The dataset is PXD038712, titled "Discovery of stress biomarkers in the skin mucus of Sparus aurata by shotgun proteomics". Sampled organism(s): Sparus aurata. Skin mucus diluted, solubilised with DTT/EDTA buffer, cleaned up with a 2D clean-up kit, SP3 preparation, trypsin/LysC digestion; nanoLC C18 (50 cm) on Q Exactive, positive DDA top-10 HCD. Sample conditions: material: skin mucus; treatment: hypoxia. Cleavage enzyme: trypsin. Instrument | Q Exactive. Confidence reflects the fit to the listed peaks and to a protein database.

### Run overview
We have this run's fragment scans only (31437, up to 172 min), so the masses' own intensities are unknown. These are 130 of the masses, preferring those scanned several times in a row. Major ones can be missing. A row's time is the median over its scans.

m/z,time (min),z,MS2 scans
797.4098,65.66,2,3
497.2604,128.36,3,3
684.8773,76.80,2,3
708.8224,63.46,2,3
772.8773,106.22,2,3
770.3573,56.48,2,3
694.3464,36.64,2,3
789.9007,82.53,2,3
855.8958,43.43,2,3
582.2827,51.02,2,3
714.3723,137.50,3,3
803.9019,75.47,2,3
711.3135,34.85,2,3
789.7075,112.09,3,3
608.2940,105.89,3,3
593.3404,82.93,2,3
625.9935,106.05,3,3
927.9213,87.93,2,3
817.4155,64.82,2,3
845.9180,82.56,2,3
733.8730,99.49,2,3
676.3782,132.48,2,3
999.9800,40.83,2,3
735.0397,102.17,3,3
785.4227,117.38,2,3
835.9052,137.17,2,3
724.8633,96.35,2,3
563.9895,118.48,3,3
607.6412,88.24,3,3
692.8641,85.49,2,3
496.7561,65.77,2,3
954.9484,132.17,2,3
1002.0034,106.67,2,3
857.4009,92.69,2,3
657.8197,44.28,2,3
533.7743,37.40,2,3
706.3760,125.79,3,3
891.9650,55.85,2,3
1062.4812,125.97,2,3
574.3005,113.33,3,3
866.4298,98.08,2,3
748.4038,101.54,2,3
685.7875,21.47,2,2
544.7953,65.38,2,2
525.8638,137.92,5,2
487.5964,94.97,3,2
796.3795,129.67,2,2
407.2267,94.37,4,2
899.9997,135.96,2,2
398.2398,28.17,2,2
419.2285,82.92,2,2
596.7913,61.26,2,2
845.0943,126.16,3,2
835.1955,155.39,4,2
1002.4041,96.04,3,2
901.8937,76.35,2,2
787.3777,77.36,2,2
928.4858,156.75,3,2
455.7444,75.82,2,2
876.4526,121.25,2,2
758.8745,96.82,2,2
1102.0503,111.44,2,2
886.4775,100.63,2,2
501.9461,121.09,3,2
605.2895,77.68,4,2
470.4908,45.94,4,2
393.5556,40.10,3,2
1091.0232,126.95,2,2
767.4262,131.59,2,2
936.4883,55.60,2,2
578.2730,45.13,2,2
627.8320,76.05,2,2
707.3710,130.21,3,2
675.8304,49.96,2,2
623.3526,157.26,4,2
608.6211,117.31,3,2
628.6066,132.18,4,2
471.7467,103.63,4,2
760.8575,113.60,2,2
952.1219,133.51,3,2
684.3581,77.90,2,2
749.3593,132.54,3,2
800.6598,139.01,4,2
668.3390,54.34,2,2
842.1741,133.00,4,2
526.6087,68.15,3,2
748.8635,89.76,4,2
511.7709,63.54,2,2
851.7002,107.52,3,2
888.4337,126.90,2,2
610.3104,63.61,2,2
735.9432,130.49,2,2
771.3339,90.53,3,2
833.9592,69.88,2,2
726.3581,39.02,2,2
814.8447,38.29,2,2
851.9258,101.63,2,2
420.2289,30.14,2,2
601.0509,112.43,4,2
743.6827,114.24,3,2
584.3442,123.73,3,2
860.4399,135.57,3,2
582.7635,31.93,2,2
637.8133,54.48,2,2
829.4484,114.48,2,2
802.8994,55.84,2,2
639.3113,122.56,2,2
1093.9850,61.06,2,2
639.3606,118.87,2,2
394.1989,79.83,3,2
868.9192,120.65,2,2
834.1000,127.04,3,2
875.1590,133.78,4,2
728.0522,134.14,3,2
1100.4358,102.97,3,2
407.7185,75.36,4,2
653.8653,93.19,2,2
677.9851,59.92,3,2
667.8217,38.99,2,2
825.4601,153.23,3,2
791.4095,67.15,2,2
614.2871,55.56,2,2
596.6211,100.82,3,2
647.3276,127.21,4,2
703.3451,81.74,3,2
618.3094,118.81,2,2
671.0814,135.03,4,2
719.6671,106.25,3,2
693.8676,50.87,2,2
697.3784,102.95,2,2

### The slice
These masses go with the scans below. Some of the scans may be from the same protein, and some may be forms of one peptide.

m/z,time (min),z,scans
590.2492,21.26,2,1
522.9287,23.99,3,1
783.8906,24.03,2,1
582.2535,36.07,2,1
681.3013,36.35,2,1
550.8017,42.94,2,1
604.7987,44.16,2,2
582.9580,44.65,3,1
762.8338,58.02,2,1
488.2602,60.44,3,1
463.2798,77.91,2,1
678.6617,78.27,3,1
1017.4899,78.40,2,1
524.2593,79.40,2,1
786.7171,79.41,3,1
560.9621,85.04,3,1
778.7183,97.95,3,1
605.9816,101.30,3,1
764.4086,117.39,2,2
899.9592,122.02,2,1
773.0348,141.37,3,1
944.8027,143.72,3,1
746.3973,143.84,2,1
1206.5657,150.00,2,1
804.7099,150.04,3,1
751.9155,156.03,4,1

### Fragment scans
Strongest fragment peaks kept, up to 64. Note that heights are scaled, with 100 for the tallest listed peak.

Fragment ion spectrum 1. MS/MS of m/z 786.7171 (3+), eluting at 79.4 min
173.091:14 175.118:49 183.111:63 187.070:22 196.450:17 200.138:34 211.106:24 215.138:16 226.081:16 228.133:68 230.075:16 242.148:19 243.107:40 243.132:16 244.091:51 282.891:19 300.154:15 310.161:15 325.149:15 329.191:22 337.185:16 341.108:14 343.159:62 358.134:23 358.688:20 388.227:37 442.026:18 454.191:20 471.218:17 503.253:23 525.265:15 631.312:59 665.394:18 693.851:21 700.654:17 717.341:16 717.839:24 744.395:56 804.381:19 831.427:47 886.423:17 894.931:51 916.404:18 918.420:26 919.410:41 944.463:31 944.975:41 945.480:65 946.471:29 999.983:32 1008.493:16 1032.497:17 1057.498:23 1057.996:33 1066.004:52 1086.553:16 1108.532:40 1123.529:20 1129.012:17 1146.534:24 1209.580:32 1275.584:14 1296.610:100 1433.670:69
Identified fragments: 175.118 (y1+ +R), 388.227 (y3+ +NV), 503.253 (y4+ +D), 631.312 (y5+ +Q), 744.395 (y6+ +L), 831.427 (y7+ +S), 1108.532 (y9+ +YN), 1209.580 (y10+ +T), 1296.610 (y11+ +S), 1433.670 (y12+ +H), 717.341 (y12++), 894.931 (y15++ +NQL), 944.463 (y16++ +V), 1008.493 (y17++ +Q), 1066.004 (y18++ +D), 228.133 (b2+ +LN), 343.159 (b3+ +D), 471.218 (b4+ +Q), 886.423 (y15-NH3++), 999.983 (y17-NH3++), 1057.498 (y18-NH3++), 211.106 (b2-NH3+), 325.149 (b3-H2O+), 454.191 (b4-NH3+), 200.138 (a2+), 230.075 (int ND), 242.148 (int QL), 243.107 (int NQ), 244.091 (int DQ), 358.134 (int NDQ), 717.839 (y12++ iso1), 1057.996 (y18-NH3++ iso1)
Proposed peptides:
1. LNDQVNQLHSTYNSLQDNVR 99%
From: Envoplakin a (evpla, A0A671YGU6)

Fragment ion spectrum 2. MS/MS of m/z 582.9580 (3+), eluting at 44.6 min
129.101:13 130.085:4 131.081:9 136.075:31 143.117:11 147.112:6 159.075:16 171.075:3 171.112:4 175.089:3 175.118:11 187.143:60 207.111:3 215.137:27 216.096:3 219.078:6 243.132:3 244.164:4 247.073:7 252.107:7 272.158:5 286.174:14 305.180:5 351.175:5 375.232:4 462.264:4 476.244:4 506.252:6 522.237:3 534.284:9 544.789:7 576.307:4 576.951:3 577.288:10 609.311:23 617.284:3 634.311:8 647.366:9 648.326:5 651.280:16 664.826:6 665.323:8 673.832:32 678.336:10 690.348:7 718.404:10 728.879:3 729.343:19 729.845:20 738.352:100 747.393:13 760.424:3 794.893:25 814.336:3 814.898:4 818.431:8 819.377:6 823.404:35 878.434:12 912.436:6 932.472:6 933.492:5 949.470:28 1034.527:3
Identified fragments: 175.118 (y1+ +R), 375.232 (y3+ +LS), 462.264 (y4+ +S), 576.307 (y5+ +N), 690.348 (y6+ +N), 932.472 (y8+ +IE), 544.789 (y9++ +R), 609.311 (y10++ +E), 673.832 (y11++ +E), 738.352 (y12++ +E), 794.893 (y13++ +I), 823.404 (y14++ +G), 159.075 (b2+ +TG), 272.158 (b3+ +I), 664.826 (y11-H2O++), 665.323 (y11-NH3++), 729.343 (y12-H2O++), 729.845 (y12-NH3++), 814.898 (y14-NH3++), 131.081 (a2+), 244.164 (a3+), 576.951 (parent-H2O+++), 143.117 (int GI-CO), 171.112 (int GI), 243.132 (int IE)
Proposed peptides:
1. TGIEEERIENNSLSR 99%
From: Envoplakin a (evpla, A0A671YGU6)
Further peaks fit a co-eluting peptide: TLAMLQNSSAK (2+), giving 147.112 (y1+), 215.137 (b2+), 286.174 (b3+), 305.180 (y3+), 506.252 (y5+), 634.311 (y6+), 747.393 (y7+), 878.434 (y8+), 949.470 (y9+)

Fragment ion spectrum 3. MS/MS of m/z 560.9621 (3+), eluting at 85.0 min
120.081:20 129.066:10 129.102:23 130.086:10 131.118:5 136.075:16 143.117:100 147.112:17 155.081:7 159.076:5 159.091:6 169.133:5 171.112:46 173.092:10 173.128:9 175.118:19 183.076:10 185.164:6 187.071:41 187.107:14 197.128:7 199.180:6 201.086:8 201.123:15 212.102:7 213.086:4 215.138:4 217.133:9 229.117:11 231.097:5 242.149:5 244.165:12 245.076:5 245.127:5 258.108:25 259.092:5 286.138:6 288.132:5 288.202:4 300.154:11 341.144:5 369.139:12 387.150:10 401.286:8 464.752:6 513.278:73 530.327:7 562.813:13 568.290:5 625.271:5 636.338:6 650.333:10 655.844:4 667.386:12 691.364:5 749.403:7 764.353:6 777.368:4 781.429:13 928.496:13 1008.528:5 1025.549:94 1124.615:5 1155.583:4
Identified fragments: 175.118 (y1+ +R), 288.202 (y2+ +L), 401.286 (y3+ +I), 530.327 (y4+ +E), 667.386 (y5+ +H), 781.429 (y6+ +N), 928.496 (y7+ +F), 464.752 (y7++), 1025.549 (y8+ +P), 513.278 (y8++), 1124.615 (y9+ +V), 562.813 (y9++), 655.844 (y11++ +GE), 691.364 (y12++ +A), 171.112 (b2+ +AV), 300.154 (b3+ +E), 1008.528 (y8-NH3+), 143.117 (a2+), 129.066 (int AG), 159.076 (int GE-CO), 169.133 (int VP-CO), 173.092 (int EA-CO), 183.076 (int EA-H2O), 187.071 (int GE), 197.128 (int VP), 201.086 (int EA), 201.123 (int VE-CO), 217.133 (int PF-CO), 229.117 (int VE), 245.127 (int PF), 258.108 (int EAG), 286.138 (int GEV), 387.150 (int EAGE), 625.271 (int PFNHE), 120.081 (immonium F)
Proposed peptides:
1. AVEAGEVPFNHEILR 99%
From: COP9 signalosome complex subunit 6 (COPS6, A0A671Y379)

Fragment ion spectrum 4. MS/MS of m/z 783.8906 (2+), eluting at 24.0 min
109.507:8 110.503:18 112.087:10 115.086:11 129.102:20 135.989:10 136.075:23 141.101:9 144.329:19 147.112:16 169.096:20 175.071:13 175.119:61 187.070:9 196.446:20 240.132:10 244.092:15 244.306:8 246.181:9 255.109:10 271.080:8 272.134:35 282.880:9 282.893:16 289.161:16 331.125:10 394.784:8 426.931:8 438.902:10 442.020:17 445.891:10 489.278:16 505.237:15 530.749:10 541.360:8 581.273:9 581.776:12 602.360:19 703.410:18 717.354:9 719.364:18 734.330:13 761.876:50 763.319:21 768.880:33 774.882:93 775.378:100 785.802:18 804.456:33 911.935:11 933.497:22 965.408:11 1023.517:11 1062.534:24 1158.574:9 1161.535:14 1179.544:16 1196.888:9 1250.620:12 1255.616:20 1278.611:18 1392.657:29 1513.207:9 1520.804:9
Identified fragments: 175.119 (y1+ +R), 289.161 (y2+ +N), 489.278 (y4+ +TV), 602.360 (y5+ +L), 703.410 (y6+ +T), 804.456 (y7+ +T), 933.497 (y8+ +E), 1062.534 (y9+ +E), 175.071 (b2+ +SS), 505.237 (b5+ +SSR), 763.319 (b7+ +EE), 965.408 (b9+ +TT), 1179.544 (b11+ +LT), 1278.611 (b12+ +V), 1392.657 (b13+ +N), 272.134 (y2-NH3+), 244.092 (b3-H2O+), 331.125 (b4-H2O+), 530.749 (b10-H2O++), 1161.535 (b11-H2O+), 581.273 (b11-H2O++), 1250.620 (a12+), 774.882 (parent-H2O++), 775.378 (parent-NH3++), 112.087 (immonium R-NH3), 581.776 (b11-H2O++ iso1)
Proposed peptides:
1. SSSSREETTLTVNR 99%
From: Envoplakin a (evpla, A0A671YGU6)

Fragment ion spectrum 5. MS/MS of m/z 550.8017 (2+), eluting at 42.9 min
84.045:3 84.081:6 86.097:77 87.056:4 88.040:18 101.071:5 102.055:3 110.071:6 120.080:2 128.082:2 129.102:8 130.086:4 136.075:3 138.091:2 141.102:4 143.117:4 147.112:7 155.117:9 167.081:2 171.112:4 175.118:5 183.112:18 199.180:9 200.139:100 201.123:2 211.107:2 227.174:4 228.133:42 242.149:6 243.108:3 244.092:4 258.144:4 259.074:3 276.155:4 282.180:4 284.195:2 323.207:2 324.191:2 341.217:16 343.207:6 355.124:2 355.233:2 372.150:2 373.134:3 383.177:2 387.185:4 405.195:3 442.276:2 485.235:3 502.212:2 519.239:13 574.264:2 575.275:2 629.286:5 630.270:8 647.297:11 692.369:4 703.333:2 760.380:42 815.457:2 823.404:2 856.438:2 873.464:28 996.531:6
Identified fragments: 147.112 (y1+ +K), 276.155 (y2+ +E), 405.195 (y3+ +E), 519.239 (y4+ +N), 647.297 (y5+ +Q), 760.380 (y6+ +L), 873.464 (y7+ +I), 228.133 (b2+ +NL), 341.217 (b3+ +I), 129.102 (y1-H2O+), 130.086 (y1-NH3+), 258.144 (y2-H2O+), 387.185 (y3-H2O+), 502.212 (y4-NH3+), 629.286 (y5-H2O+), 630.270 (y5-NH3+), 856.438 (y7-NH3+), 211.107 (b2-NH3+), 323.207 (b3-H2O+), 324.191 (b3-NH3+), 87.056 (a1+), 200.139 (a2+), 199.180 (int LI-CO), 227.174 (int LI), 242.149 (int LQ), 243.108 (int QN), 244.092 (int NE), 355.124 (int NEE-H2O), 355.233 (int ILQ), 372.150 (int QNE), 373.134 (int NEE), 485.235 (int LQNE), 84.045 (immonium E-H2O), 84.081 (immonium K-NH3), 86.097 (immonium L/I), 101.071 (immonium Q), 102.055 (immonium E)
Proposed peptides:
1. NLILQNEEK 99%
From: Envoplakin a (evpla, A0A671YGU6)

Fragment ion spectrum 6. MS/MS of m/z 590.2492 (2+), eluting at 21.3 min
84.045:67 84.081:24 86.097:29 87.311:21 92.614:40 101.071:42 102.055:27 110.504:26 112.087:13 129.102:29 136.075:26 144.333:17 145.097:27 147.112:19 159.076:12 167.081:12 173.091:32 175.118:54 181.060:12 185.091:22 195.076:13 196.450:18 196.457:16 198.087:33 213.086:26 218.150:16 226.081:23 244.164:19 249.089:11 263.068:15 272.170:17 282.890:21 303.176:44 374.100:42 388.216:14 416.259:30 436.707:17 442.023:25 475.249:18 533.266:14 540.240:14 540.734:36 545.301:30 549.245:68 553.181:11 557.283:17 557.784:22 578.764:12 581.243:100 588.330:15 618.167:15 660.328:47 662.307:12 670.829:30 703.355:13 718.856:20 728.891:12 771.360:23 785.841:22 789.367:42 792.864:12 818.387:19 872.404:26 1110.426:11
Identified fragments: 175.118 (y1+ +R), 303.176 (y2+ +Q), 416.259 (y3+ +I), 545.301 (y4+ +E), 660.328 (y5+ +D), 789.367 (y6+ +E), 771.360 (y6-H2O+), 872.404 (y7-CH4SO+), 226.081 (b2-H2O+), 374.100 (b3-NH3+), 618.167 (b5-NH3+), 101.071 (a1+), 581.243 (parent-H2O++), 84.045 (immonium E-H2O), 86.097 (immonium L/I), 102.055 (immonium E), 112.087 (immonium R-NH3)
Proposed peptides:
1. QDM(+15.99)EDEIQR 99%
From: Envoplakin a (evpla, A0A671YGU6)

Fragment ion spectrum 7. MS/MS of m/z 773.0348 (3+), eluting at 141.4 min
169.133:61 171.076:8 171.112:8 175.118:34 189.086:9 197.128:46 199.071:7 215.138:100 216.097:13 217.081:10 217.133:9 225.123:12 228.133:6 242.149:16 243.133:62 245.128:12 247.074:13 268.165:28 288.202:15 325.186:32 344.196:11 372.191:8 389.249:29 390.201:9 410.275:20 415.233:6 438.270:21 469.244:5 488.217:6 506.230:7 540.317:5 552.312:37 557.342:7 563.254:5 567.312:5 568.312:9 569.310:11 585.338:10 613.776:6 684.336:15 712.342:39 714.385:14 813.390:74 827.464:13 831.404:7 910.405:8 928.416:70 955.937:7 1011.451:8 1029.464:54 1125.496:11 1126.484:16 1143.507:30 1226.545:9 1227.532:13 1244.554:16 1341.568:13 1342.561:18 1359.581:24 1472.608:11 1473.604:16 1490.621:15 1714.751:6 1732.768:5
Identified fragments: 175.118 (y1+ +R), 288.202 (y2+ +I), 389.249 (y3+ +T), 552.312 (y4+ +Y), 712.342 (y5+ +C(+57.02)), 813.390 (y6+ +T), 928.416 (y7+ +D), 1029.464 (y8+ +T), 1143.507 (y9+ +N), 1244.554 (y10+ +T), 1359.581 (y11+ +D), 1490.621 (y12+ +M), 243.133 (b2+ +EI), 390.201 (b3+ +F), 714.385 (b7+), 827.464 (b8+ +I), 910.405 (y7-H2O+), 1011.451 (y8-H2O+), 506.230 (y8-H2O++), 1125.496 (y9-H2O+), 1126.484 (y9-NH3+), 563.254 (y9-H2O++), 1226.545 (y10-H2O+), 1227.532 (y10-NH3+), 613.776 (y10-H2O++), 1341.568 (y11-H2O+), 1342.561 (y11-NH3+), 1472.608 (y12-H2O+), 1473.604 (y12-NH3+), 955.937 (y17-NH3++), 225.123 (b2-H2O+), 372.191 (b3-H2O+), 469.244 (b4-H2O+), 568.312 (b5-H2O+), 215.138 (a2+), 169.133 (int PV-CO), 171.112 (int VA), 189.086 (int DT-CO), 197.128 (int PV), 199.071 (int DT-H2O), 216.097 (int TN), 217.081 (int DT), 217.133 (int FP-CO), 228.133 (int VAG), 242.149 (int AGI), 245.128 (int FP), 247.074 (int MD), 268.165 (int PVA), 325.186 (int PVAG), 344.196 (int FPV), 415.233 (int FPVA), 438.270 (int PVAGI), 569.310 (int PVAGIM)
Proposed peptides:
1. EIFPVAGIMDTNTDTC(+57.02)YTIR 99%
From: Envoplakin a (evpla, A0A671YGU6)

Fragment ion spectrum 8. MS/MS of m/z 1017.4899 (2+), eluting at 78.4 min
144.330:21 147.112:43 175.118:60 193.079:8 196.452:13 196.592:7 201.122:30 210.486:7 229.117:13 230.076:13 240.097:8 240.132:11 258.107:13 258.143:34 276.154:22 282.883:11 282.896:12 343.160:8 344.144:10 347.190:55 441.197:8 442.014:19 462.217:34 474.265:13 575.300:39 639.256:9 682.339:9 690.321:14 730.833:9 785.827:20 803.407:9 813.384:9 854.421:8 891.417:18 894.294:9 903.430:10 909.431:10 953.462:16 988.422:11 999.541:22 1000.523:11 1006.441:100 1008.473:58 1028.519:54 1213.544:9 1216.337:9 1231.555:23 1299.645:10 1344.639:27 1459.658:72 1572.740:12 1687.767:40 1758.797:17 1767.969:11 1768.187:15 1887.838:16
Identified fragments: 147.112 (y1+ +K), 276.154 (y2+ +E), 347.190 (y3+ +A), 462.217 (y4+ +D), 575.300 (y5+ +I), 690.321 (y6+ +D), 803.407 (y7+ +L), 1028.519 (y9+ +PQ), 1299.645 (y11+ +RD), 903.430 (y15++), 229.117 (b2+ +EV), 891.417 (b7+), 1006.441 (b8+ +D), 1231.555 (b10+ +PQ), 1344.639 (b11+ +L), 1459.658 (b12+ +D), 1572.740 (b13+ +I), 1687.767 (b14+ +D), 1758.797 (b15+ +A), 1887.838 (b16+ +E), 258.143 (y2-H2O+), 441.197 (b4-H2O+), 988.422 (b8-H2O+), 1213.544 (b10-H2O+), 201.122 (a2+), 1008.473 (parent-H2O++), 344.144 (int DID), 682.339 (int PQLDID)
Proposed peptides:
1. EVTEFERDPQLDIDAEK 99%
From: Envoplakin a (evpla, A0A671YGU6)

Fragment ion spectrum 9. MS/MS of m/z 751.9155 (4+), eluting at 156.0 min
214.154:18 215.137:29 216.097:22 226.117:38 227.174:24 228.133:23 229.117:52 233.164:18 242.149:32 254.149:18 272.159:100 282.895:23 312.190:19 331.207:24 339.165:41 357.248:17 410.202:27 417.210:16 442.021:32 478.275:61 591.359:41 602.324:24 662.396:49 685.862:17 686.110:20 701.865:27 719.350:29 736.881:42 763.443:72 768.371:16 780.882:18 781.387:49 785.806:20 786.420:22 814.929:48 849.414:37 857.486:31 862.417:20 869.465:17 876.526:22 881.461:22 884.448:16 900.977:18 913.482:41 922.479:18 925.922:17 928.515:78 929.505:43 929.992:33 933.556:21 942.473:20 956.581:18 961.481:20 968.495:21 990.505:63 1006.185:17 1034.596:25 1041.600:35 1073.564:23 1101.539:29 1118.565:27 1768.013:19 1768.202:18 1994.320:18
Identified fragments: 331.207 (y3+ +GVR), 478.275 (y4+ +F), 591.359 (y5+ +L), 662.396 (y6+ +A), 763.443 (y7+ +T), 876.526 (y8+ +L), 933.556 (y9+ +G), 1034.596 (y10+ +T), 229.117 (b2+ +VE)
Proposed peptides:
1. VEPQLVDGHLSHFLGAVGITGLTALFGVR selected as M+1 80%
2. VEPQ(+0.98)LVDGHLSHFLGAVGITGLTALFGVR 10%
From: Prostaglandin reductase 2 (PTGR2, A0A671YVV8)

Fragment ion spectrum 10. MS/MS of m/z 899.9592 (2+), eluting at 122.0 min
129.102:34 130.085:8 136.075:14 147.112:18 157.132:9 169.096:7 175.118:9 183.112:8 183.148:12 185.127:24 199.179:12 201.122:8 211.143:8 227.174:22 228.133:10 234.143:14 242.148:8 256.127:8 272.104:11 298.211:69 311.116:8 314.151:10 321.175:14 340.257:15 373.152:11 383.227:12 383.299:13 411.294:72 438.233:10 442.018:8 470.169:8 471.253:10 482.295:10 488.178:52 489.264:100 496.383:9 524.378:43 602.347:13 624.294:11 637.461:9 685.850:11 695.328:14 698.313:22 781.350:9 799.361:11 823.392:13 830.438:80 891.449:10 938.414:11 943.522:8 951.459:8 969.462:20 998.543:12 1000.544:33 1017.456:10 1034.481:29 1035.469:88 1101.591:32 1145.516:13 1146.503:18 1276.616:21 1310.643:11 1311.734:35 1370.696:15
Identified fragments: 147.112 (y1+ +K), 234.143 (y2+ +S), 321.175 (y3+ +S), 489.264 (y5+ +PA), 602.347 (y6+ +L), 830.438 (y8+ +PM), 943.522 (y9+ +L), 1000.544 (y10+ +G), 1101.591 (y11+ +T), 1311.734 (y13+ +PL), 272.104 (b2+ +C(+39.99)K), 373.152 (b3+ +T), 488.178 (b4+ +D), 698.313 (b6+ +PL), 799.361 (b7+ +T), 969.462 (b9+ +GL), 1310.643 (b12+ +PML), 129.102 (y1-H2O+), 130.085 (y1-NH3+), 471.253 (y5-H2O+), 470.169 (b4-H2O+), 781.350 (b7-H2O+), 951.459 (b9-H2O+), 169.096 (int PA), 183.148 (int PL-CO), 211.143 (int PL), 256.127 (int PAS), 482.295 (int PLTGL)
Proposed peptides:
1. C(+39.99)KTDPLTGLPMLPASSK 75%
From: Envoplakin a (evpla, A0A671YGU6), if the peptide is right

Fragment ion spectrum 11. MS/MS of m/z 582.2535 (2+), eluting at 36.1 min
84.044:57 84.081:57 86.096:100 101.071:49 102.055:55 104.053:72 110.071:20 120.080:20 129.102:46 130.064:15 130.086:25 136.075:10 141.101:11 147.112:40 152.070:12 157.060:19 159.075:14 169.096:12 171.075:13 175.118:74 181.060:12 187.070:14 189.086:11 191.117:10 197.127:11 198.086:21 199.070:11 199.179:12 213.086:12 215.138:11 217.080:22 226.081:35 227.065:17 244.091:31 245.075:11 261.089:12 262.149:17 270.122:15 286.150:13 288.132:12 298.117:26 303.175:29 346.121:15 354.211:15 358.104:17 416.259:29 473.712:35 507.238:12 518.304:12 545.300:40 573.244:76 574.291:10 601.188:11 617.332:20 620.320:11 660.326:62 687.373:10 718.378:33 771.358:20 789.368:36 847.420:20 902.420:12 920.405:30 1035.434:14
Compared with scan 6, the neutral mass is about 15.99 Da lighter. The peaks in common include that scan's y1+, y2+, y3+, y4+, y5+ and y6+.
Identified fragments: 175.118 (y1+ +R), 303.175 (y2+ +Q), 416.259 (y3+ +I), 545.300 (y4+ +E), 660.326 (y5+ +D), 789.368 (y6+ +E), 920.405 (y7+ +M), 1035.434 (y8+ +D), 244.091 (b2+ +QD), 286.150 (y2-NH3+), 771.358 (y6-H2O+), 226.081 (b2-H2O+), 227.065 (b2-NH3+), 358.104 (b3-NH3+), 601.188 (b5-H2O+), 101.071 (a1+), 573.244 (parent-H2O++), 217.080 (int ED-CO), 245.075 (int ED), 261.089 (int ME), 84.044 (immonium E-H2O), 86.096 (immonium L/I), 102.055 (immonium E), 104.053 (immonium M)
Proposed peptides:
1. QDMEDEIQR 99%
From: Envoplakin a (evpla, A0A671YGU6)

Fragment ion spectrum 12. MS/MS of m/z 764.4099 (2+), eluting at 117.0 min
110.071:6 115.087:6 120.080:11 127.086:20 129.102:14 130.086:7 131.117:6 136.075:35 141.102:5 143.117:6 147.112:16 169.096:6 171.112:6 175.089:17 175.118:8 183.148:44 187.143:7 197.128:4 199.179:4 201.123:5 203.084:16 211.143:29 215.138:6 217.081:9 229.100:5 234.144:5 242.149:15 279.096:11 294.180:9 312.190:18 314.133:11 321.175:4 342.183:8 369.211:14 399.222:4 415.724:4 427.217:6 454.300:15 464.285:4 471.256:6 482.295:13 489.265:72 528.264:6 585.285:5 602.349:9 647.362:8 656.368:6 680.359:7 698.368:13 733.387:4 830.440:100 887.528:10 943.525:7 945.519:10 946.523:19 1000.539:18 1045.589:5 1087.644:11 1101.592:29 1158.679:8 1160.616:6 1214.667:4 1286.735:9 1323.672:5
Identified fragments: 147.112 (y1+ +K), 234.144 (y2+ +S), 321.175 (y3+ +S), 489.265 (y5+ +PA), 602.349 (y6+ +L), 733.387 (y7+ +M), 830.440 (y8+ +P), 415.724 (y8++), 943.525 (y9+ +L), 1000.539 (y10+ +G), 1101.592 (y11+ +T), 1214.667 (y12+ +L), 656.368 (y13++ +P), 217.081 (b2+ +TD), 314.133 (b3+ +P), 427.217 (b4+ +L), 528.264 (b5+ +T), 585.285 (b6+ +G), 698.368 (b7+ +L), 129.102 (y1-H2O+), 130.086 (y1-NH3+), 471.256 (y5-H2O+), 647.362 (y13-H2O++), 680.359 (b7-H2O+), 399.222 (a4+), 141.102 (int PA-CO), 143.117 (int GL-CO), 169.096 (int PA), 171.112 (int GL), 183.148 (int PL-CO), 187.143 (int LT-CO), 197.128 (int LT-H2O), 211.143 (int PL), 215.138 (int LT), 229.100 (int PM), 294.180 (int PLT-H2O), 312.190 (int PLT), 342.183 (int LPM), 369.211 (int PLTG), 482.295 (int PLTGL)
Proposed peptides:
1. TDPLTGLPMLPASSK 99%
From: Envoplakin a (evpla, A0A671YGU6)

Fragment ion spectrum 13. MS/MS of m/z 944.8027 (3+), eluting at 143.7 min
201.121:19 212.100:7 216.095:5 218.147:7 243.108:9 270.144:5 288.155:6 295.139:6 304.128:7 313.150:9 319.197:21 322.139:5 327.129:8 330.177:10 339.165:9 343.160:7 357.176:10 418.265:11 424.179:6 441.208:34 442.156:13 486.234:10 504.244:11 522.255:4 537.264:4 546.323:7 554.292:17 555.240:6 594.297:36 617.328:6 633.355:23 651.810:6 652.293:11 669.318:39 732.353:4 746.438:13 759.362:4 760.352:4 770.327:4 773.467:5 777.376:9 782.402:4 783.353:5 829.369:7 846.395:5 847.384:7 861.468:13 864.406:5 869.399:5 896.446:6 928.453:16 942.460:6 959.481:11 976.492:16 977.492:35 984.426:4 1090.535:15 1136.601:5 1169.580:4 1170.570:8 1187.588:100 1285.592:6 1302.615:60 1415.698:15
Identified fragments: 218.147 (y2+ +AK), 319.197 (y3+ +T), 418.265 (y4+ +V), 546.323 (y5+ +Q), 633.355 (y6+ +S), 746.438 (y7+ +L), 861.468 (y8+ +D), 976.492 (y9+ +D), 1090.535 (y10+ +N), 1187.588 (y11+ +P), 594.297 (y11++), 1302.615 (y12+ +D), 651.810 (y12++), 1415.698 (y13+ +I), 928.453 (y17++), 201.121 (b2+ +SL), 288.155 (b3+ +S), 522.255 (b5+ +SF), 864.406 (b8+ +LDN), 977.492 (b9+ +L), 1169.580 (y11-H2O+), 1170.570 (y11-NH3+), 1285.592 (y12-NH3+), 270.144 (b3-H2O+), 357.176 (b4-H2O+), 504.244 (b5-H2O+), 617.328 (b6-H2O+), 732.353 (b7-H2O+), 846.395 (b8-H2O+), 847.384 (b8-NH3+), 959.481 (b9-H2O+), 212.100 (int PN), 216.095 (int TN), 243.108 (int NQ), 295.139 (int PTN-H2O), 304.128 (int SSF-H2O), 313.150 (int PTN), 322.139 (int SSF), 327.129 (int DPN), 343.160 (int LDN), 441.208 (int PTNQ), 442.156 (int DPND), 554.292 (int PTNQI), 555.240 (int PNDDL), 669.318 (int PTNQID)
Proposed peptides:
1. SLSSFLDNLPTNQIDPNDDLSQVTAK 99%
From: Envoplakin a (evpla, A0A671YGU6)

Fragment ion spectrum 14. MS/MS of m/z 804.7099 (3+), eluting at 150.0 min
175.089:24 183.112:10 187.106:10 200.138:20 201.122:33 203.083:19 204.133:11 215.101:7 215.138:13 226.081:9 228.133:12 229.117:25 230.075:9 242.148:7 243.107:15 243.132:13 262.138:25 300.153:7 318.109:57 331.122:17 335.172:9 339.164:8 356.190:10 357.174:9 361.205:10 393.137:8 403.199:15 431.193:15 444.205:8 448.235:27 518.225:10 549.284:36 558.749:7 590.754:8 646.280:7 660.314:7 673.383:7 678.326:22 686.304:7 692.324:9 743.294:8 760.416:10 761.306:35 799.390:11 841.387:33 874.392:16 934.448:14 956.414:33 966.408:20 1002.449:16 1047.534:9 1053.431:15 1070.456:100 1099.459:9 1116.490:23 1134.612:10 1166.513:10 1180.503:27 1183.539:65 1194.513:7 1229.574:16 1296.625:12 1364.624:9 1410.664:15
Identified fragments: 262.138 (y2+ +DK), 361.205 (y3+ +V), 448.235 (y4+ +S), 549.284 (y5+ +T), 678.326 (y6+ +E), 841.387 (y7+ +Y), 956.414 (y8+ +D), 1070.456 (y9+ +N), 1183.539 (y10+ +L), 1296.625 (y11+ +L), 1410.664 (y12+ +N), 203.083 (b2+ +MA), 318.109 (b3+ +D), 431.193 (b4+ +L), 518.225 (b5+ +S), 646.280 (b6+ +Q), 761.306 (b7+ +D), 874.392 (b8+ +L), 1002.449 (b9+ +Q), 1116.490 (b10+ +N), 1229.574 (b11+ +L), 660.314 (y6-H2O+), 1053.431 (y9-NH3+), 1166.513 (y10-NH3+), 743.294 (b7-H2O+), 1099.459 (b10-NH3+), 175.089 (a2+), 403.199 (a4+), 183.112 (int LS-H2O), 187.106 (int SV), 200.138 (int NL-CO), 201.122 (int LS), 215.101 (int VD), 228.133 (int NL), 229.117 (int DL), 230.075 (int ND), 242.148 (int LQ), 243.107 (int QN), 300.153 (int ADL), 331.122 (int SQD), 356.190 (int LQN), 357.174 (int QDL), 393.137 (int NDY), 444.205 (int DLSQ)
Proposed peptides:
1. MADLSQDLQNLLNDYETSVDK 99%
From: Envoplakin a (evpla, A0A671YGU6)

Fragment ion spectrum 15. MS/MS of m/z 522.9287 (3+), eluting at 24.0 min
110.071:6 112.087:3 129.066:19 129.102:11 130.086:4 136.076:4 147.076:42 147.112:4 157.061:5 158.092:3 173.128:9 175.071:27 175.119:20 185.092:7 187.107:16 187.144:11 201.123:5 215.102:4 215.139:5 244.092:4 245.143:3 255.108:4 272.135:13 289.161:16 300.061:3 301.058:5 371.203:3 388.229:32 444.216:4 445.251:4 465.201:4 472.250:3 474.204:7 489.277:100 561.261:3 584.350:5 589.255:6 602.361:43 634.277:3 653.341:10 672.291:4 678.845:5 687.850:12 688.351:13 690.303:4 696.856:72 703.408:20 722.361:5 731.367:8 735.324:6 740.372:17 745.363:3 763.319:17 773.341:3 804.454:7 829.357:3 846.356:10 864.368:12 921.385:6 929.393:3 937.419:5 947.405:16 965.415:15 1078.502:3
The same neutral mass as scan 4, in a different charge state and at about the same time. Shared peaks include that scan's b7+, b9+, y1+, y2+, y4+, y5+, y6+ and y7+.
Identified fragments: 175.119 (y1+ +R), 289.161 (y2+ +N), 388.229 (y3+ +V), 489.277 (y4+ +T), 245.143 (y4++), 602.361 (y5+ +L), 703.408 (y6+ +T), 804.454 (y7+ +T), 653.341 (y11++), 696.856 (y12++ +S), 740.372 (y13++ +S), 175.071 (b2+ +SS), 634.277 (b6+), 763.319 (b7+ +E), 864.368 (b8+ +T), 965.415 (b9+ +T), 1078.502 (b10+ +L), 158.092 (y1-NH3+), 272.135 (y2-NH3+), 371.203 (y3-NH3+), 472.250 (y4-NH3+), 584.350 (y5-H2O+), 687.850 (y12-H2O++), 731.367 (y13-H2O++), 157.061 (b2-H2O+), 244.092 (b3-H2O+), 846.356 (b8-H2O+), 947.405 (b9-H2O+), 474.204 (b9-H2O++), 147.076 (a2+), 735.324 (a7+), 937.419 (a9+), 173.128 (int TV-CO), 187.144 (int TL-CO), 201.123 (int TV), 215.139 (int TL), 112.087 (immonium R-NH3), 688.351 (y12-H2O++ iso1)
Proposed peptides:
1. SSSSREETTLTVNR 99%
From: Envoplakin a (evpla, A0A671YGU6)

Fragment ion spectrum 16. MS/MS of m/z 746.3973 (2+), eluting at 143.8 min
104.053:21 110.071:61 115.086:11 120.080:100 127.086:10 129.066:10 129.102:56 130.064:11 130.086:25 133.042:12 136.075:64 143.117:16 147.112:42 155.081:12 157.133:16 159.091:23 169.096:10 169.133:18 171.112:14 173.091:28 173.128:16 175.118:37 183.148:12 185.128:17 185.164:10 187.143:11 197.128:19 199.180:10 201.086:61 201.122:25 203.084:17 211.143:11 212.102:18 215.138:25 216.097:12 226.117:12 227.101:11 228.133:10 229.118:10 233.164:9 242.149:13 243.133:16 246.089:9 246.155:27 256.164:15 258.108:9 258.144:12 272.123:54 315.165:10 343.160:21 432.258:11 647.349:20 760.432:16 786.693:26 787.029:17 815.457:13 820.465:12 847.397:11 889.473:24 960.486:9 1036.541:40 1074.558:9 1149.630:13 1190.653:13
Identified fragments: 147.112 (y1+ +K), 432.258 (y3+ +WV), 647.349 (y5+ +SQ), 760.432 (y6+ +L), 889.473 (y7+ +E), 1036.541 (y8+ +F), 1149.630 (y9+ +L), 201.086 (b2+ +AE), 272.123 (b3+ +A), 343.160 (b4+ +A), 129.102 (y1-H2O+), 130.086 (y1-NH3+), 173.091 (a2+), 315.165 (a4+), 256.164 (int AAL), 120.080 (immonium F), 159.091 (immonium W)
Proposed peptides:
1. AEAALFELSQWVK 99%
From: Prostaglandin reductase 2 (PTGR2, A0A671YVV8)

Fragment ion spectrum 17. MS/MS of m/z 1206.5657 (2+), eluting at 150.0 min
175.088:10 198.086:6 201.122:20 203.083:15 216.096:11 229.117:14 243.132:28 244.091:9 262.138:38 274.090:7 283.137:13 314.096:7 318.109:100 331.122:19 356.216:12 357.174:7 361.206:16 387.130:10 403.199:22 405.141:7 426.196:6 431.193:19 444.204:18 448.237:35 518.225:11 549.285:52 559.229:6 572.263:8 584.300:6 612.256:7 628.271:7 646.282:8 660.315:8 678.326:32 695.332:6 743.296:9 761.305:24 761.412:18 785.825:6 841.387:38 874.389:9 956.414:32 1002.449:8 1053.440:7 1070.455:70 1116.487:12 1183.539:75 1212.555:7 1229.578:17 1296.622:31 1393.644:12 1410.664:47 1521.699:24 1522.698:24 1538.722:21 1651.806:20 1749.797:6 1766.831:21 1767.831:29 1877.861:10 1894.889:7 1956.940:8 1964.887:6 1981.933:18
The same neutral mass as scan 14, at another charge and at about the same time. The peaks in common include scan 14's y5+, y6+, y7+, y8+, y9+, y10+, y11+ and y12+.
Identified fragments: 262.138 (y2+ +DK), 361.206 (y3+ +V), 448.237 (y4+ +S), 549.285 (y5+ +T), 678.326 (y6+ +E), 841.387 (y7+ +Y), 956.414 (y8+ +D), 1070.455 (y9+ +N), 1183.539 (y10+ +L), 1296.622 (y11+ +L), 1410.664 (y12+ +N), 1538.722 (y13+ +Q), 1651.806 (y14+ +L), 1766.831 (y15+ +D), 1894.889 (y16+ +Q), 1981.933 (y17+ +S), 203.083 (b2+ +MA), 318.109 (b3+ +D), 431.193 (b4+ +L), 518.225 (b5+ +S), 646.282 (b6+ +Q), 761.305 (b7+ +D), 874.389 (b8+ +L), 1002.449 (b9+ +Q), 1116.487 (b10+ +N), 1229.578 (b11+ +L), 1964.887 (b17+), 660.315 (y6-H2O+), 1393.644 (y12-NH3+), 1521.699 (y13-NH3+), 1749.797 (y15-NH3+), 1877.861 (y16-NH3+), 628.271 (b6-H2O+), 743.296 (b7-H2O+), 1212.555 (b11-NH3+), 175.088 (a2+), 403.199 (a4+), 198.086 (int SQ-H2O), 201.122 (int LS), 216.096 (int SQ), 229.117 (int DL), 244.091 (int QD), 331.122 (int SQD), 357.174 (int QDL), 444.204 (int DLSQ), 1522.698 (y13-NH3+ iso1), 1767.831 (y15+ iso1)
Proposed peptides:
1. MADLSQDLQNLLNDYETSVDK 99%
From: Envoplakin a (evpla, A0A671YGU6)

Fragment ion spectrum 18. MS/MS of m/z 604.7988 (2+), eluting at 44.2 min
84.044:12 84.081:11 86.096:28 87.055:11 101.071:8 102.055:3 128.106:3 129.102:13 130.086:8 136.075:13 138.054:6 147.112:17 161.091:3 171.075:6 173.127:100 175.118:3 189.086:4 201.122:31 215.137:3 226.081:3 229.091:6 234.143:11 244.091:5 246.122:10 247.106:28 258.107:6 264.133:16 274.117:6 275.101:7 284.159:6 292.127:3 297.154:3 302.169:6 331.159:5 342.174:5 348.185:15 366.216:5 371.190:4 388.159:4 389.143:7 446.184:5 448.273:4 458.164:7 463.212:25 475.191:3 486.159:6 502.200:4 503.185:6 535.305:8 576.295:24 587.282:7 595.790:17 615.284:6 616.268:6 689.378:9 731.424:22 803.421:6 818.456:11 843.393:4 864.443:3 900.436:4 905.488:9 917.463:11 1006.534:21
Identified fragments: 147.112 (y1+ +K), 234.143 (y2+ +S), 348.185 (y3+ +N), 463.212 (y4+ +D), 576.295 (y5+ +L), 689.378 (y6+ +L), 803.421 (y7+ +N), 917.463 (y8+ +N), 292.127 (b2+ +QY), 129.102 (y1-H2O+), 130.086 (y1-NH3+), 331.159 (y3-NH3+), 446.184 (y4-NH3+), 900.436 (y8-NH3+), 274.117 (b2-H2O+), 275.101 (b2-NH3+), 388.159 (b3-H2O+), 389.143 (b3-NH3+), 502.200 (b4-H2O+), 503.185 (b4-NH3+), 615.284 (b5-H2O+), 616.268 (b5-NH3+), 843.393 (b7-H2O+), 101.071 (a1+), 264.133 (a2+), 595.790 (parent-H2O++), 229.091 (int NN), 342.174 (int NNL), 84.044 (immonium Q-NH3), 84.081 (immonium K-NH3), 86.096 (immonium L/I), 87.055 (immonium N), 136.075 (immonium Y)
Proposed peptides:
1. QYNNLLDNSK 99%
From: Envoplakin a (evpla, A0A671YGU6)

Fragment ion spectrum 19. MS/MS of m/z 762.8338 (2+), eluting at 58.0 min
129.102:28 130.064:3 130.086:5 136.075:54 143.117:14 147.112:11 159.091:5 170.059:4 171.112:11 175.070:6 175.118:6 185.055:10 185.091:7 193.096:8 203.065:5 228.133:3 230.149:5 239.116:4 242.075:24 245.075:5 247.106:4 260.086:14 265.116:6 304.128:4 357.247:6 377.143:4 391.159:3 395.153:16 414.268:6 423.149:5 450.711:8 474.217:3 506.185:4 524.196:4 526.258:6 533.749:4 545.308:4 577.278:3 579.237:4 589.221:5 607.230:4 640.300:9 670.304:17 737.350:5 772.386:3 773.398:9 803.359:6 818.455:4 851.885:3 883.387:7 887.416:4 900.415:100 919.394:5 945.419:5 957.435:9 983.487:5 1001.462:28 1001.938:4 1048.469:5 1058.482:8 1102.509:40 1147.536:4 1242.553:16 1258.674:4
Identified fragments: 526.258 (y4+), 640.300 (y5+ +N), 803.359 (y6+ +Y), 900.415 (y7+ +P), 450.711 (y7++), 1001.462 (y8+ +T), 1102.509 (y9+ +T), 203.065 (b2+ +DS), 260.086 (b3+ +G), 423.149 (b4+ +Y), 524.196 (b5+ +T), 883.387 (y7-NH3+), 185.055 (b2-H2O+), 242.075 (b3-H2O+), 506.185 (b5-H2O+), 607.230 (b6-H2O+), 175.070 (a2+), 395.153 (a4+), 247.106 (int YT-H2O), 265.116 (int YT), 136.075 (immonium Y)
Proposed peptides:
1. DSGYTTPYNSTRY 99%
From: Envoplakin a (evpla, A0A671YGU6)

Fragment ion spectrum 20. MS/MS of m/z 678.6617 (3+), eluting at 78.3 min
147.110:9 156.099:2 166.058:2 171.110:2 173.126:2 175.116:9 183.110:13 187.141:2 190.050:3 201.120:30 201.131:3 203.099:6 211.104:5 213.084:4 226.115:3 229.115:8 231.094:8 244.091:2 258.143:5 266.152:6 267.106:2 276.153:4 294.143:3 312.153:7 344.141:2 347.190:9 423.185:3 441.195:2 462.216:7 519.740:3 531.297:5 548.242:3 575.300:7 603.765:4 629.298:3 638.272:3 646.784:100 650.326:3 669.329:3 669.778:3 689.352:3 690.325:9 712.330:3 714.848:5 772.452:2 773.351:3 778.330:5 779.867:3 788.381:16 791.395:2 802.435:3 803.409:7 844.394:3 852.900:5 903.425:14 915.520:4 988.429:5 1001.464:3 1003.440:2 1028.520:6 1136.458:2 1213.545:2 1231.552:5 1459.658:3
The same neutral mass as scan 8, at another charge and at about the same time. Recurring here: scan 8's y2+, y3+, y4+, y5+, y6+, y7+, y9+ and y15++.
Identified fragments: 147.110 (y1+ +K), 276.153 (y2+ +E), 347.190 (y3+ +A), 462.216 (y4+ +D), 575.300 (y5+ +I), 690.325 (y6+ +D), 803.409 (y7+ +L), 1028.520 (y9+ +PQ), 650.326 (y11++ +RD), 714.848 (y12++ +E), 788.381 (y13++ +F), 852.900 (y14++ +E), 903.425 (y15++ +T), 229.115 (b2+ +EV), 1231.552 (b10+), 1459.658 (b12+ +LD), 844.394 (b14++ +ID), 258.143 (y2-H2O+), 779.867 (y13-NH3++), 211.104 (b2-H2O+), 312.153 (b3-H2O+), 441.195 (b4-H2O+), 988.429 (b8-H2O+), 1213.545 (b10-H2O+), 201.120 (a2+), 203.099 (int TE-CO), 213.084 (int DP), 226.115 (int PQ), 231.094 (int TE), 344.141 (int DID), 548.242 (int FERD)
Proposed peptides:
1. EVTEFERDPQLDIDAEK 99%
From: Envoplakin a (evpla, A0A671YGU6)

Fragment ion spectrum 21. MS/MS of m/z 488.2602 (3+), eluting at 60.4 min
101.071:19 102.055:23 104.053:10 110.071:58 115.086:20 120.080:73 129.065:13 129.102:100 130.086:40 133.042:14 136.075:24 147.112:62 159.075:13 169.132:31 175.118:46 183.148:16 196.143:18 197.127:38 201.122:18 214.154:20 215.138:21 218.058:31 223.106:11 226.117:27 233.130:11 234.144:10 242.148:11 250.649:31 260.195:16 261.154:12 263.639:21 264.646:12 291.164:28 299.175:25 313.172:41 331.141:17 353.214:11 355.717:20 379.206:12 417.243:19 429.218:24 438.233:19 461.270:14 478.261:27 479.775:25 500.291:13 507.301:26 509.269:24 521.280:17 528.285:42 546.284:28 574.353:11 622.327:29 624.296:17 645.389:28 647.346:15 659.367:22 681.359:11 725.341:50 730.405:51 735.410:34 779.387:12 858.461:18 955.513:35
Identified fragments: 147.112 (y1+ +K), 234.144 (y2+ +S), 291.164 (y3+ +G), 438.233 (y4+ +F), 509.269 (y5+ +A), 624.296 (y6+ +D), 725.341 (y7+ +T), 681.359 (y13++), 159.075 (b2+ +TG), 429.218 (b4+ +NR), 528.285 (b5+ +V), 264.646 (b5++), 313.172 (b6++ +P), 129.102 (y1-H2O+), 130.086 (y1-NH3+), 500.291 (a5+), 120.080 (immonium F)
Proposed peptides:
1. TGNRVPITDAFGSK 99%
From: Envoplakin a (evpla, A0A671YGU6)
Further peaks fit a co-eluting peptide: KLQHPQALEIER (3+), giving 175.118 (y1+), 417.243 (y3+), 507.301 (b4+), 546.284 (y4+), 659.367 (y5+), 730.405 (y6+), 858.461 (y7+), 955.513 (y8+)

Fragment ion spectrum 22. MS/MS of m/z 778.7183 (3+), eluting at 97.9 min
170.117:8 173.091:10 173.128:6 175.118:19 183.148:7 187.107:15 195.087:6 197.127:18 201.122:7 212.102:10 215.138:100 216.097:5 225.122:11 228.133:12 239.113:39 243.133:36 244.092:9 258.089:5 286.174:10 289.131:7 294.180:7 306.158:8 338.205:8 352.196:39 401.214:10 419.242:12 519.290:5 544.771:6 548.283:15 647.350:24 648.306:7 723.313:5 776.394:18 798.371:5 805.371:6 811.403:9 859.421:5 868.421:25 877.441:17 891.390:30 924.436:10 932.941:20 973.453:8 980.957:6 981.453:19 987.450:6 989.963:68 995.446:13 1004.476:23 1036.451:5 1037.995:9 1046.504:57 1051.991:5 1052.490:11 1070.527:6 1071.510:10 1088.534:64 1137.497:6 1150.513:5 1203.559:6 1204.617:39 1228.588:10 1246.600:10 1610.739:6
Identified fragments: 175.118 (y1+ +R), 306.158 (y2+ +M), 419.242 (y3+ +I), 548.283 (y4+ +E), 647.350 (y5+ +V), 776.394 (y6+ +E), 877.441 (y7+ +T), 1088.534 (y9+ +PN), 544.771 (y9++), 1203.559 (y10+ +D), 811.403 (y13++ +YRV), 868.421 (y14++ +N), 932.941 (y15++ +E), 989.963 (y16++ +N), 1046.504 (y17++ +I), 243.133 (b2+ +EI), 1246.600 (b10+), 289.131 (y2-NH3+), 1070.527 (y9-H2O+), 1071.510 (y9-NH3+), 924.436 (y15-NH3++), 980.957 (y16-H2O++), 981.453 (y16-NH3++), 1037.995 (y17-NH3++), 225.122 (b2-H2O+), 338.205 (b3-H2O+), 1228.588 (b10-H2O+), 215.138 (a2+), 212.102 (int PN), 216.097 (int NT), 228.133 (int IN), 244.092 (int NE)
Proposed peptides:
1. EIINENYRVDPNTEVEIMR 99%
From: Envoplakin a (evpla, A0A671YGU6)

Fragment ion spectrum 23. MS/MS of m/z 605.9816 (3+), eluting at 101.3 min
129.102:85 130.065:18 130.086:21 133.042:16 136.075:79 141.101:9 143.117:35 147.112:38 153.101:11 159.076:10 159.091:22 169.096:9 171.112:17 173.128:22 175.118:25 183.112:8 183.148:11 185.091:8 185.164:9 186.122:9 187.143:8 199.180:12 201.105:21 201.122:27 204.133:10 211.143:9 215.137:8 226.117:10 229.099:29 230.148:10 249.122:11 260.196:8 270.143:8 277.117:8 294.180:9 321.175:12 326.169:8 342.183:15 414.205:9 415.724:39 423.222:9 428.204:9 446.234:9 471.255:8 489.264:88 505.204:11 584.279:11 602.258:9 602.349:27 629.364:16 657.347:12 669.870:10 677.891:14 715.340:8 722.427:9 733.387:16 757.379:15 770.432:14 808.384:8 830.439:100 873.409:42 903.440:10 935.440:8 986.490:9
Against scan 12, the neutral mass is about 288.12 Da heavier. The peaks in common include that scan's y1+, y3+, y5+, y6+, y7+, y8+ and y8++. Shifted by that mass: scan 12's b2+ to 505.204 (b4+ here), b3+ to 602.258 (b5+ here), b4+ to 715.340 (b6+ here), b6+ to 873.409 (b8+ here), b7+ to 986.490 (b9+ here).
Identified fragments: 147.112 (y1+ +K), 321.175 (y3+ +SS), 489.264 (y5+ +PA), 602.349 (y6+ +L), 733.387 (y7+ +M), 830.439 (y8+ +P), 415.724 (y8++), 505.204 (b4+), 602.258 (b5+ +P), 715.340 (b6+ +L), 873.409 (b8+ +TG), 986.490 (b9+ +L), 129.102 (y1-H2O+), 130.086 (y1-NH3+), 471.255 (y5-H2O+), 428.204 (b8-H2O++), 133.042 (a1+), 326.169 (int DPL), 342.183 (int LPM)
Proposed peptides:
1. C(+57.02)KTDPLTGLPMLPASSK 99%
From: Envoplakin a (evpla, A0A671YGU6)

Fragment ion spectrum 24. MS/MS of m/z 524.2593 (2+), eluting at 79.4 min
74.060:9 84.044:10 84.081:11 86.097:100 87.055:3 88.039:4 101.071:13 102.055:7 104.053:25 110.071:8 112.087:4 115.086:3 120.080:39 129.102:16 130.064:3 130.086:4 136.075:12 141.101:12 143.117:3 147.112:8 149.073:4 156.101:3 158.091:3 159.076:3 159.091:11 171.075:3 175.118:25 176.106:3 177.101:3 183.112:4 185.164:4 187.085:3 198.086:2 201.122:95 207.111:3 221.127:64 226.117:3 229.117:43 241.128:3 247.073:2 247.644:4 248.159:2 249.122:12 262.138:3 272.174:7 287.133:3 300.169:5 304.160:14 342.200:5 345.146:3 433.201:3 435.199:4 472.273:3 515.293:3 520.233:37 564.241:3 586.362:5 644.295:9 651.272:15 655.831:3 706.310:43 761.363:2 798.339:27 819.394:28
Identified fragments: 175.118 (y1+ +R), 304.160 (y2+ +E), 433.201 (y3+ +E), 520.233 (y4+ +S), 706.310 (y5+ +W), 819.394 (y6+ +L), 229.117 (b2+ +DI), 342.200 (b3+ +L), 158.091 (y1-NH3+), 287.133 (y2-NH3+), 345.146 (y5-NH3++), 88.039 (a1+), 201.122 (a2+), 272.174 (int LW-CO), 300.169 (int LW), 84.044 (immonium E-H2O), 86.097 (immonium L/I), 102.055 (immonium E), 112.087 (immonium R-NH3), 159.091 (immonium W)
Proposed peptides:
1. DILWSEER 99%
From: Envoplakin a (evpla, A0A671YGU6)

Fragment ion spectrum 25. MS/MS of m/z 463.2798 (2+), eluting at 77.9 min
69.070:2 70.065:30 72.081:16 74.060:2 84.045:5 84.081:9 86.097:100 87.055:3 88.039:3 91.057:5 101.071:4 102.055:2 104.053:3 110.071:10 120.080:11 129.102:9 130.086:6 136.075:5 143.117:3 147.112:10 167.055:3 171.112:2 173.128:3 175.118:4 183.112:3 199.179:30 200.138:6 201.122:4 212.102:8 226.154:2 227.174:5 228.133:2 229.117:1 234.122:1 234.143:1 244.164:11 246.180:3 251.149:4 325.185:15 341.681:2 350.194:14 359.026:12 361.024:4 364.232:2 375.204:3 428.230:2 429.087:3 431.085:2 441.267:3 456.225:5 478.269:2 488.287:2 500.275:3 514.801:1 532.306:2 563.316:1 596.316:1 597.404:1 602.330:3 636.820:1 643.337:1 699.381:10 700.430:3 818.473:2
Identified fragments: 147.112 (y1+ +K), 244.164 (y2+ +P), 375.204 (y3+ +M), 488.287 (y4+ +I), 602.330 (y5+ +N), 699.381 (y6+ +P), 350.194 (y6++), 227.174 (b2+ +LI), 129.102 (y1-H2O+), 130.086 (y1-NH3+), 226.154 (y2-H2O+), 341.681 (y6-NH3++), 199.179 (a2+), 200.138 (int NI-CO), 212.102 (int PN), 228.133 (int NI), 325.185 (int IPN), 456.225 (int PNIM), 70.065 (immonium P), 84.081 (immonium K-NH3), 86.097 (immonium L/I), 87.055 (immonium N), 104.053 (immonium M)
Proposed peptides:
1. LIPNIMPK 99%
From: Envoplakin a (evpla, A0A671YGU6)

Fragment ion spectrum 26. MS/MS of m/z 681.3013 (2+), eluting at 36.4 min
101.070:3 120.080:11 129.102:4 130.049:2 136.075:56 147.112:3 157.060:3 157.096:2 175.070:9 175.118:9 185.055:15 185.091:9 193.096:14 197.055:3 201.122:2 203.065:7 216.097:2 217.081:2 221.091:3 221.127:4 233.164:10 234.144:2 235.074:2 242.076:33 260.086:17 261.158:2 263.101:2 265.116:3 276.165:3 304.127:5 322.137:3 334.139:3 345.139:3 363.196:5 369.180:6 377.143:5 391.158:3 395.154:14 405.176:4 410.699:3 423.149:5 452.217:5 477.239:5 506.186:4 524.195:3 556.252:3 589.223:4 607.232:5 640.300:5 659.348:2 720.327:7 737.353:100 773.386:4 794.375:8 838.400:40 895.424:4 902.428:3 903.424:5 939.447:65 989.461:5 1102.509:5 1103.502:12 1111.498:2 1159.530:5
Compared with scan 19, the neutral mass is about 163.07 Da lighter. Shared peaks include scan 19's b2+, b3+, b4+ and b5+. Shifted by that mass, divided by the ion's charge: scan 19's y4+ to 363.196 (y3+ here), y5+ to 477.239 (y4+ here), y6+ to 640.300 (y5+ here), y7+ to 737.353 (y6+ here), y7++ to 369.180 (y6++ here).
Identified fragments: 175.118 (y1+ +R), 276.165 (y2+ +T), 363.196 (y3+ +S), 477.239 (y4+ +N), 640.300 (y5+ +Y), 737.353 (y6+ +P), 369.180 (y6++), 838.400 (y7+ +T), 939.447 (y8+ +T), 1102.509 (y9+ +Y), 1159.530 (y10+ +G), 203.065 (b2+ +DS), 260.086 (b3+ +G), 423.149 (b4+ +Y), 524.195 (b5+ +T), 720.327 (y6-NH3+), 410.699 (y7-H2O++), 185.055 (b2-H2O+), 242.076 (b3-H2O+), 506.186 (b5-H2O+), 607.232 (b6-H2O+), 175.070 (a2+), 395.154 (a4+), 193.096 (int GY-CO), 221.091 (int GY), 265.116 (int YT), 304.127 (int GYT-H2O), 322.137 (int GYT), 136.075 (immonium Y)
Proposed peptides:
1. DSGYTTPYNSTR 99%
From: Envoplakin a (evpla, A0A671YGU6)

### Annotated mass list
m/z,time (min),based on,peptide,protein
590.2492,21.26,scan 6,QDM(+15.99)EDEIQR,evpla
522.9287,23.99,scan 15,SSSSREETTLTVNR,evpla
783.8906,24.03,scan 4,SSSSREETTLTVNR,evpla
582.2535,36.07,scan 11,QDMEDEIQR,evpla
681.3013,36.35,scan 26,DSGYTTPYNSTR,evpla
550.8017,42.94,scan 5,NLILQNEEK,evpla
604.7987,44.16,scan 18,QYNNLLDNSK,evpla
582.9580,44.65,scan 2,TGIEEERIENNSLSR,evpla
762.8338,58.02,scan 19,DSGYTTPYNSTRY,evpla
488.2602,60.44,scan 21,TGNRVPITDAFGSK,evpla
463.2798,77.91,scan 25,LIPNIMPK,evpla
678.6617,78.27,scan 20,EVTEFERDPQLDIDAEK,evpla
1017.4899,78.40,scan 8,EVTEFERDPQLDIDAEK,evpla
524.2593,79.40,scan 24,DILWSEER,evpla
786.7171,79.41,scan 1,LNDQVNQLHSTYNSLQDNVR,evpla
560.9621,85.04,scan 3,AVEAGEVPFNHEILR,COPS6
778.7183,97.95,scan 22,EIINENYRVDPNTEVEIMR,evpla
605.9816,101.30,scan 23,C(+57.02)KTDPLTGLPMLPASSK,evpla
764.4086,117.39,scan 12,TDPLTGLPMLPASSK,evpla
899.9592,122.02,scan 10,C(+39.99)KTDPLTGLPMLPASSK (uncertain),"evpla, if the peptide is right"
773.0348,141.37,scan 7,EIFPVAGIMDTNTDTC(+57.02)YTIR,evpla
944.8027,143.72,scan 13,SLSSFLDNLPTNQIDPNDDLSQVTAK,evpla
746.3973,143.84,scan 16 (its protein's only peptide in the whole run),AEAALFELSQWVK,PTGR2 (rests on one peptide)
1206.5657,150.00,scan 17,MADLSQDLQNLLNDYETSVDK,evpla
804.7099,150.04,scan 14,MADLSQDLQNLLNDYETSVDK,evpla
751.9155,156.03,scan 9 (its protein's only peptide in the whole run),VEPQLVDGHLSHFLGAVGITGLTALFGVR selected as M+1 (uncertain),PTGR2 (rests on one peptide)

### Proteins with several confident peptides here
- Scans 1, 2, 4, 5, 6, 7, 8, 11, 12, 13, 14, 15, 17, 18, 19, 20, 21, 22, 23, 24, 25 and 26: 18 peptides of Envoplakin a (evpla, A0A671YGU6). These scans cover residues 41-48, 197-206, 737-762, 783-803, 858-866, 991-1007, 1099-1106, 1130-1144, 1167-1185, 1246-1265, 1524-1532, 1545-1558, 1782-1801, 1908-1921 and 1959-1988 of its 1991 residues. Scan 10 may belong here too.
- Scans 9 and 16: 2 peptides of Prostaglandin reductase 2 (PTGR2, A0A671YVV8). These scans cover residues 118-146 and 297-309 of its 348 residues.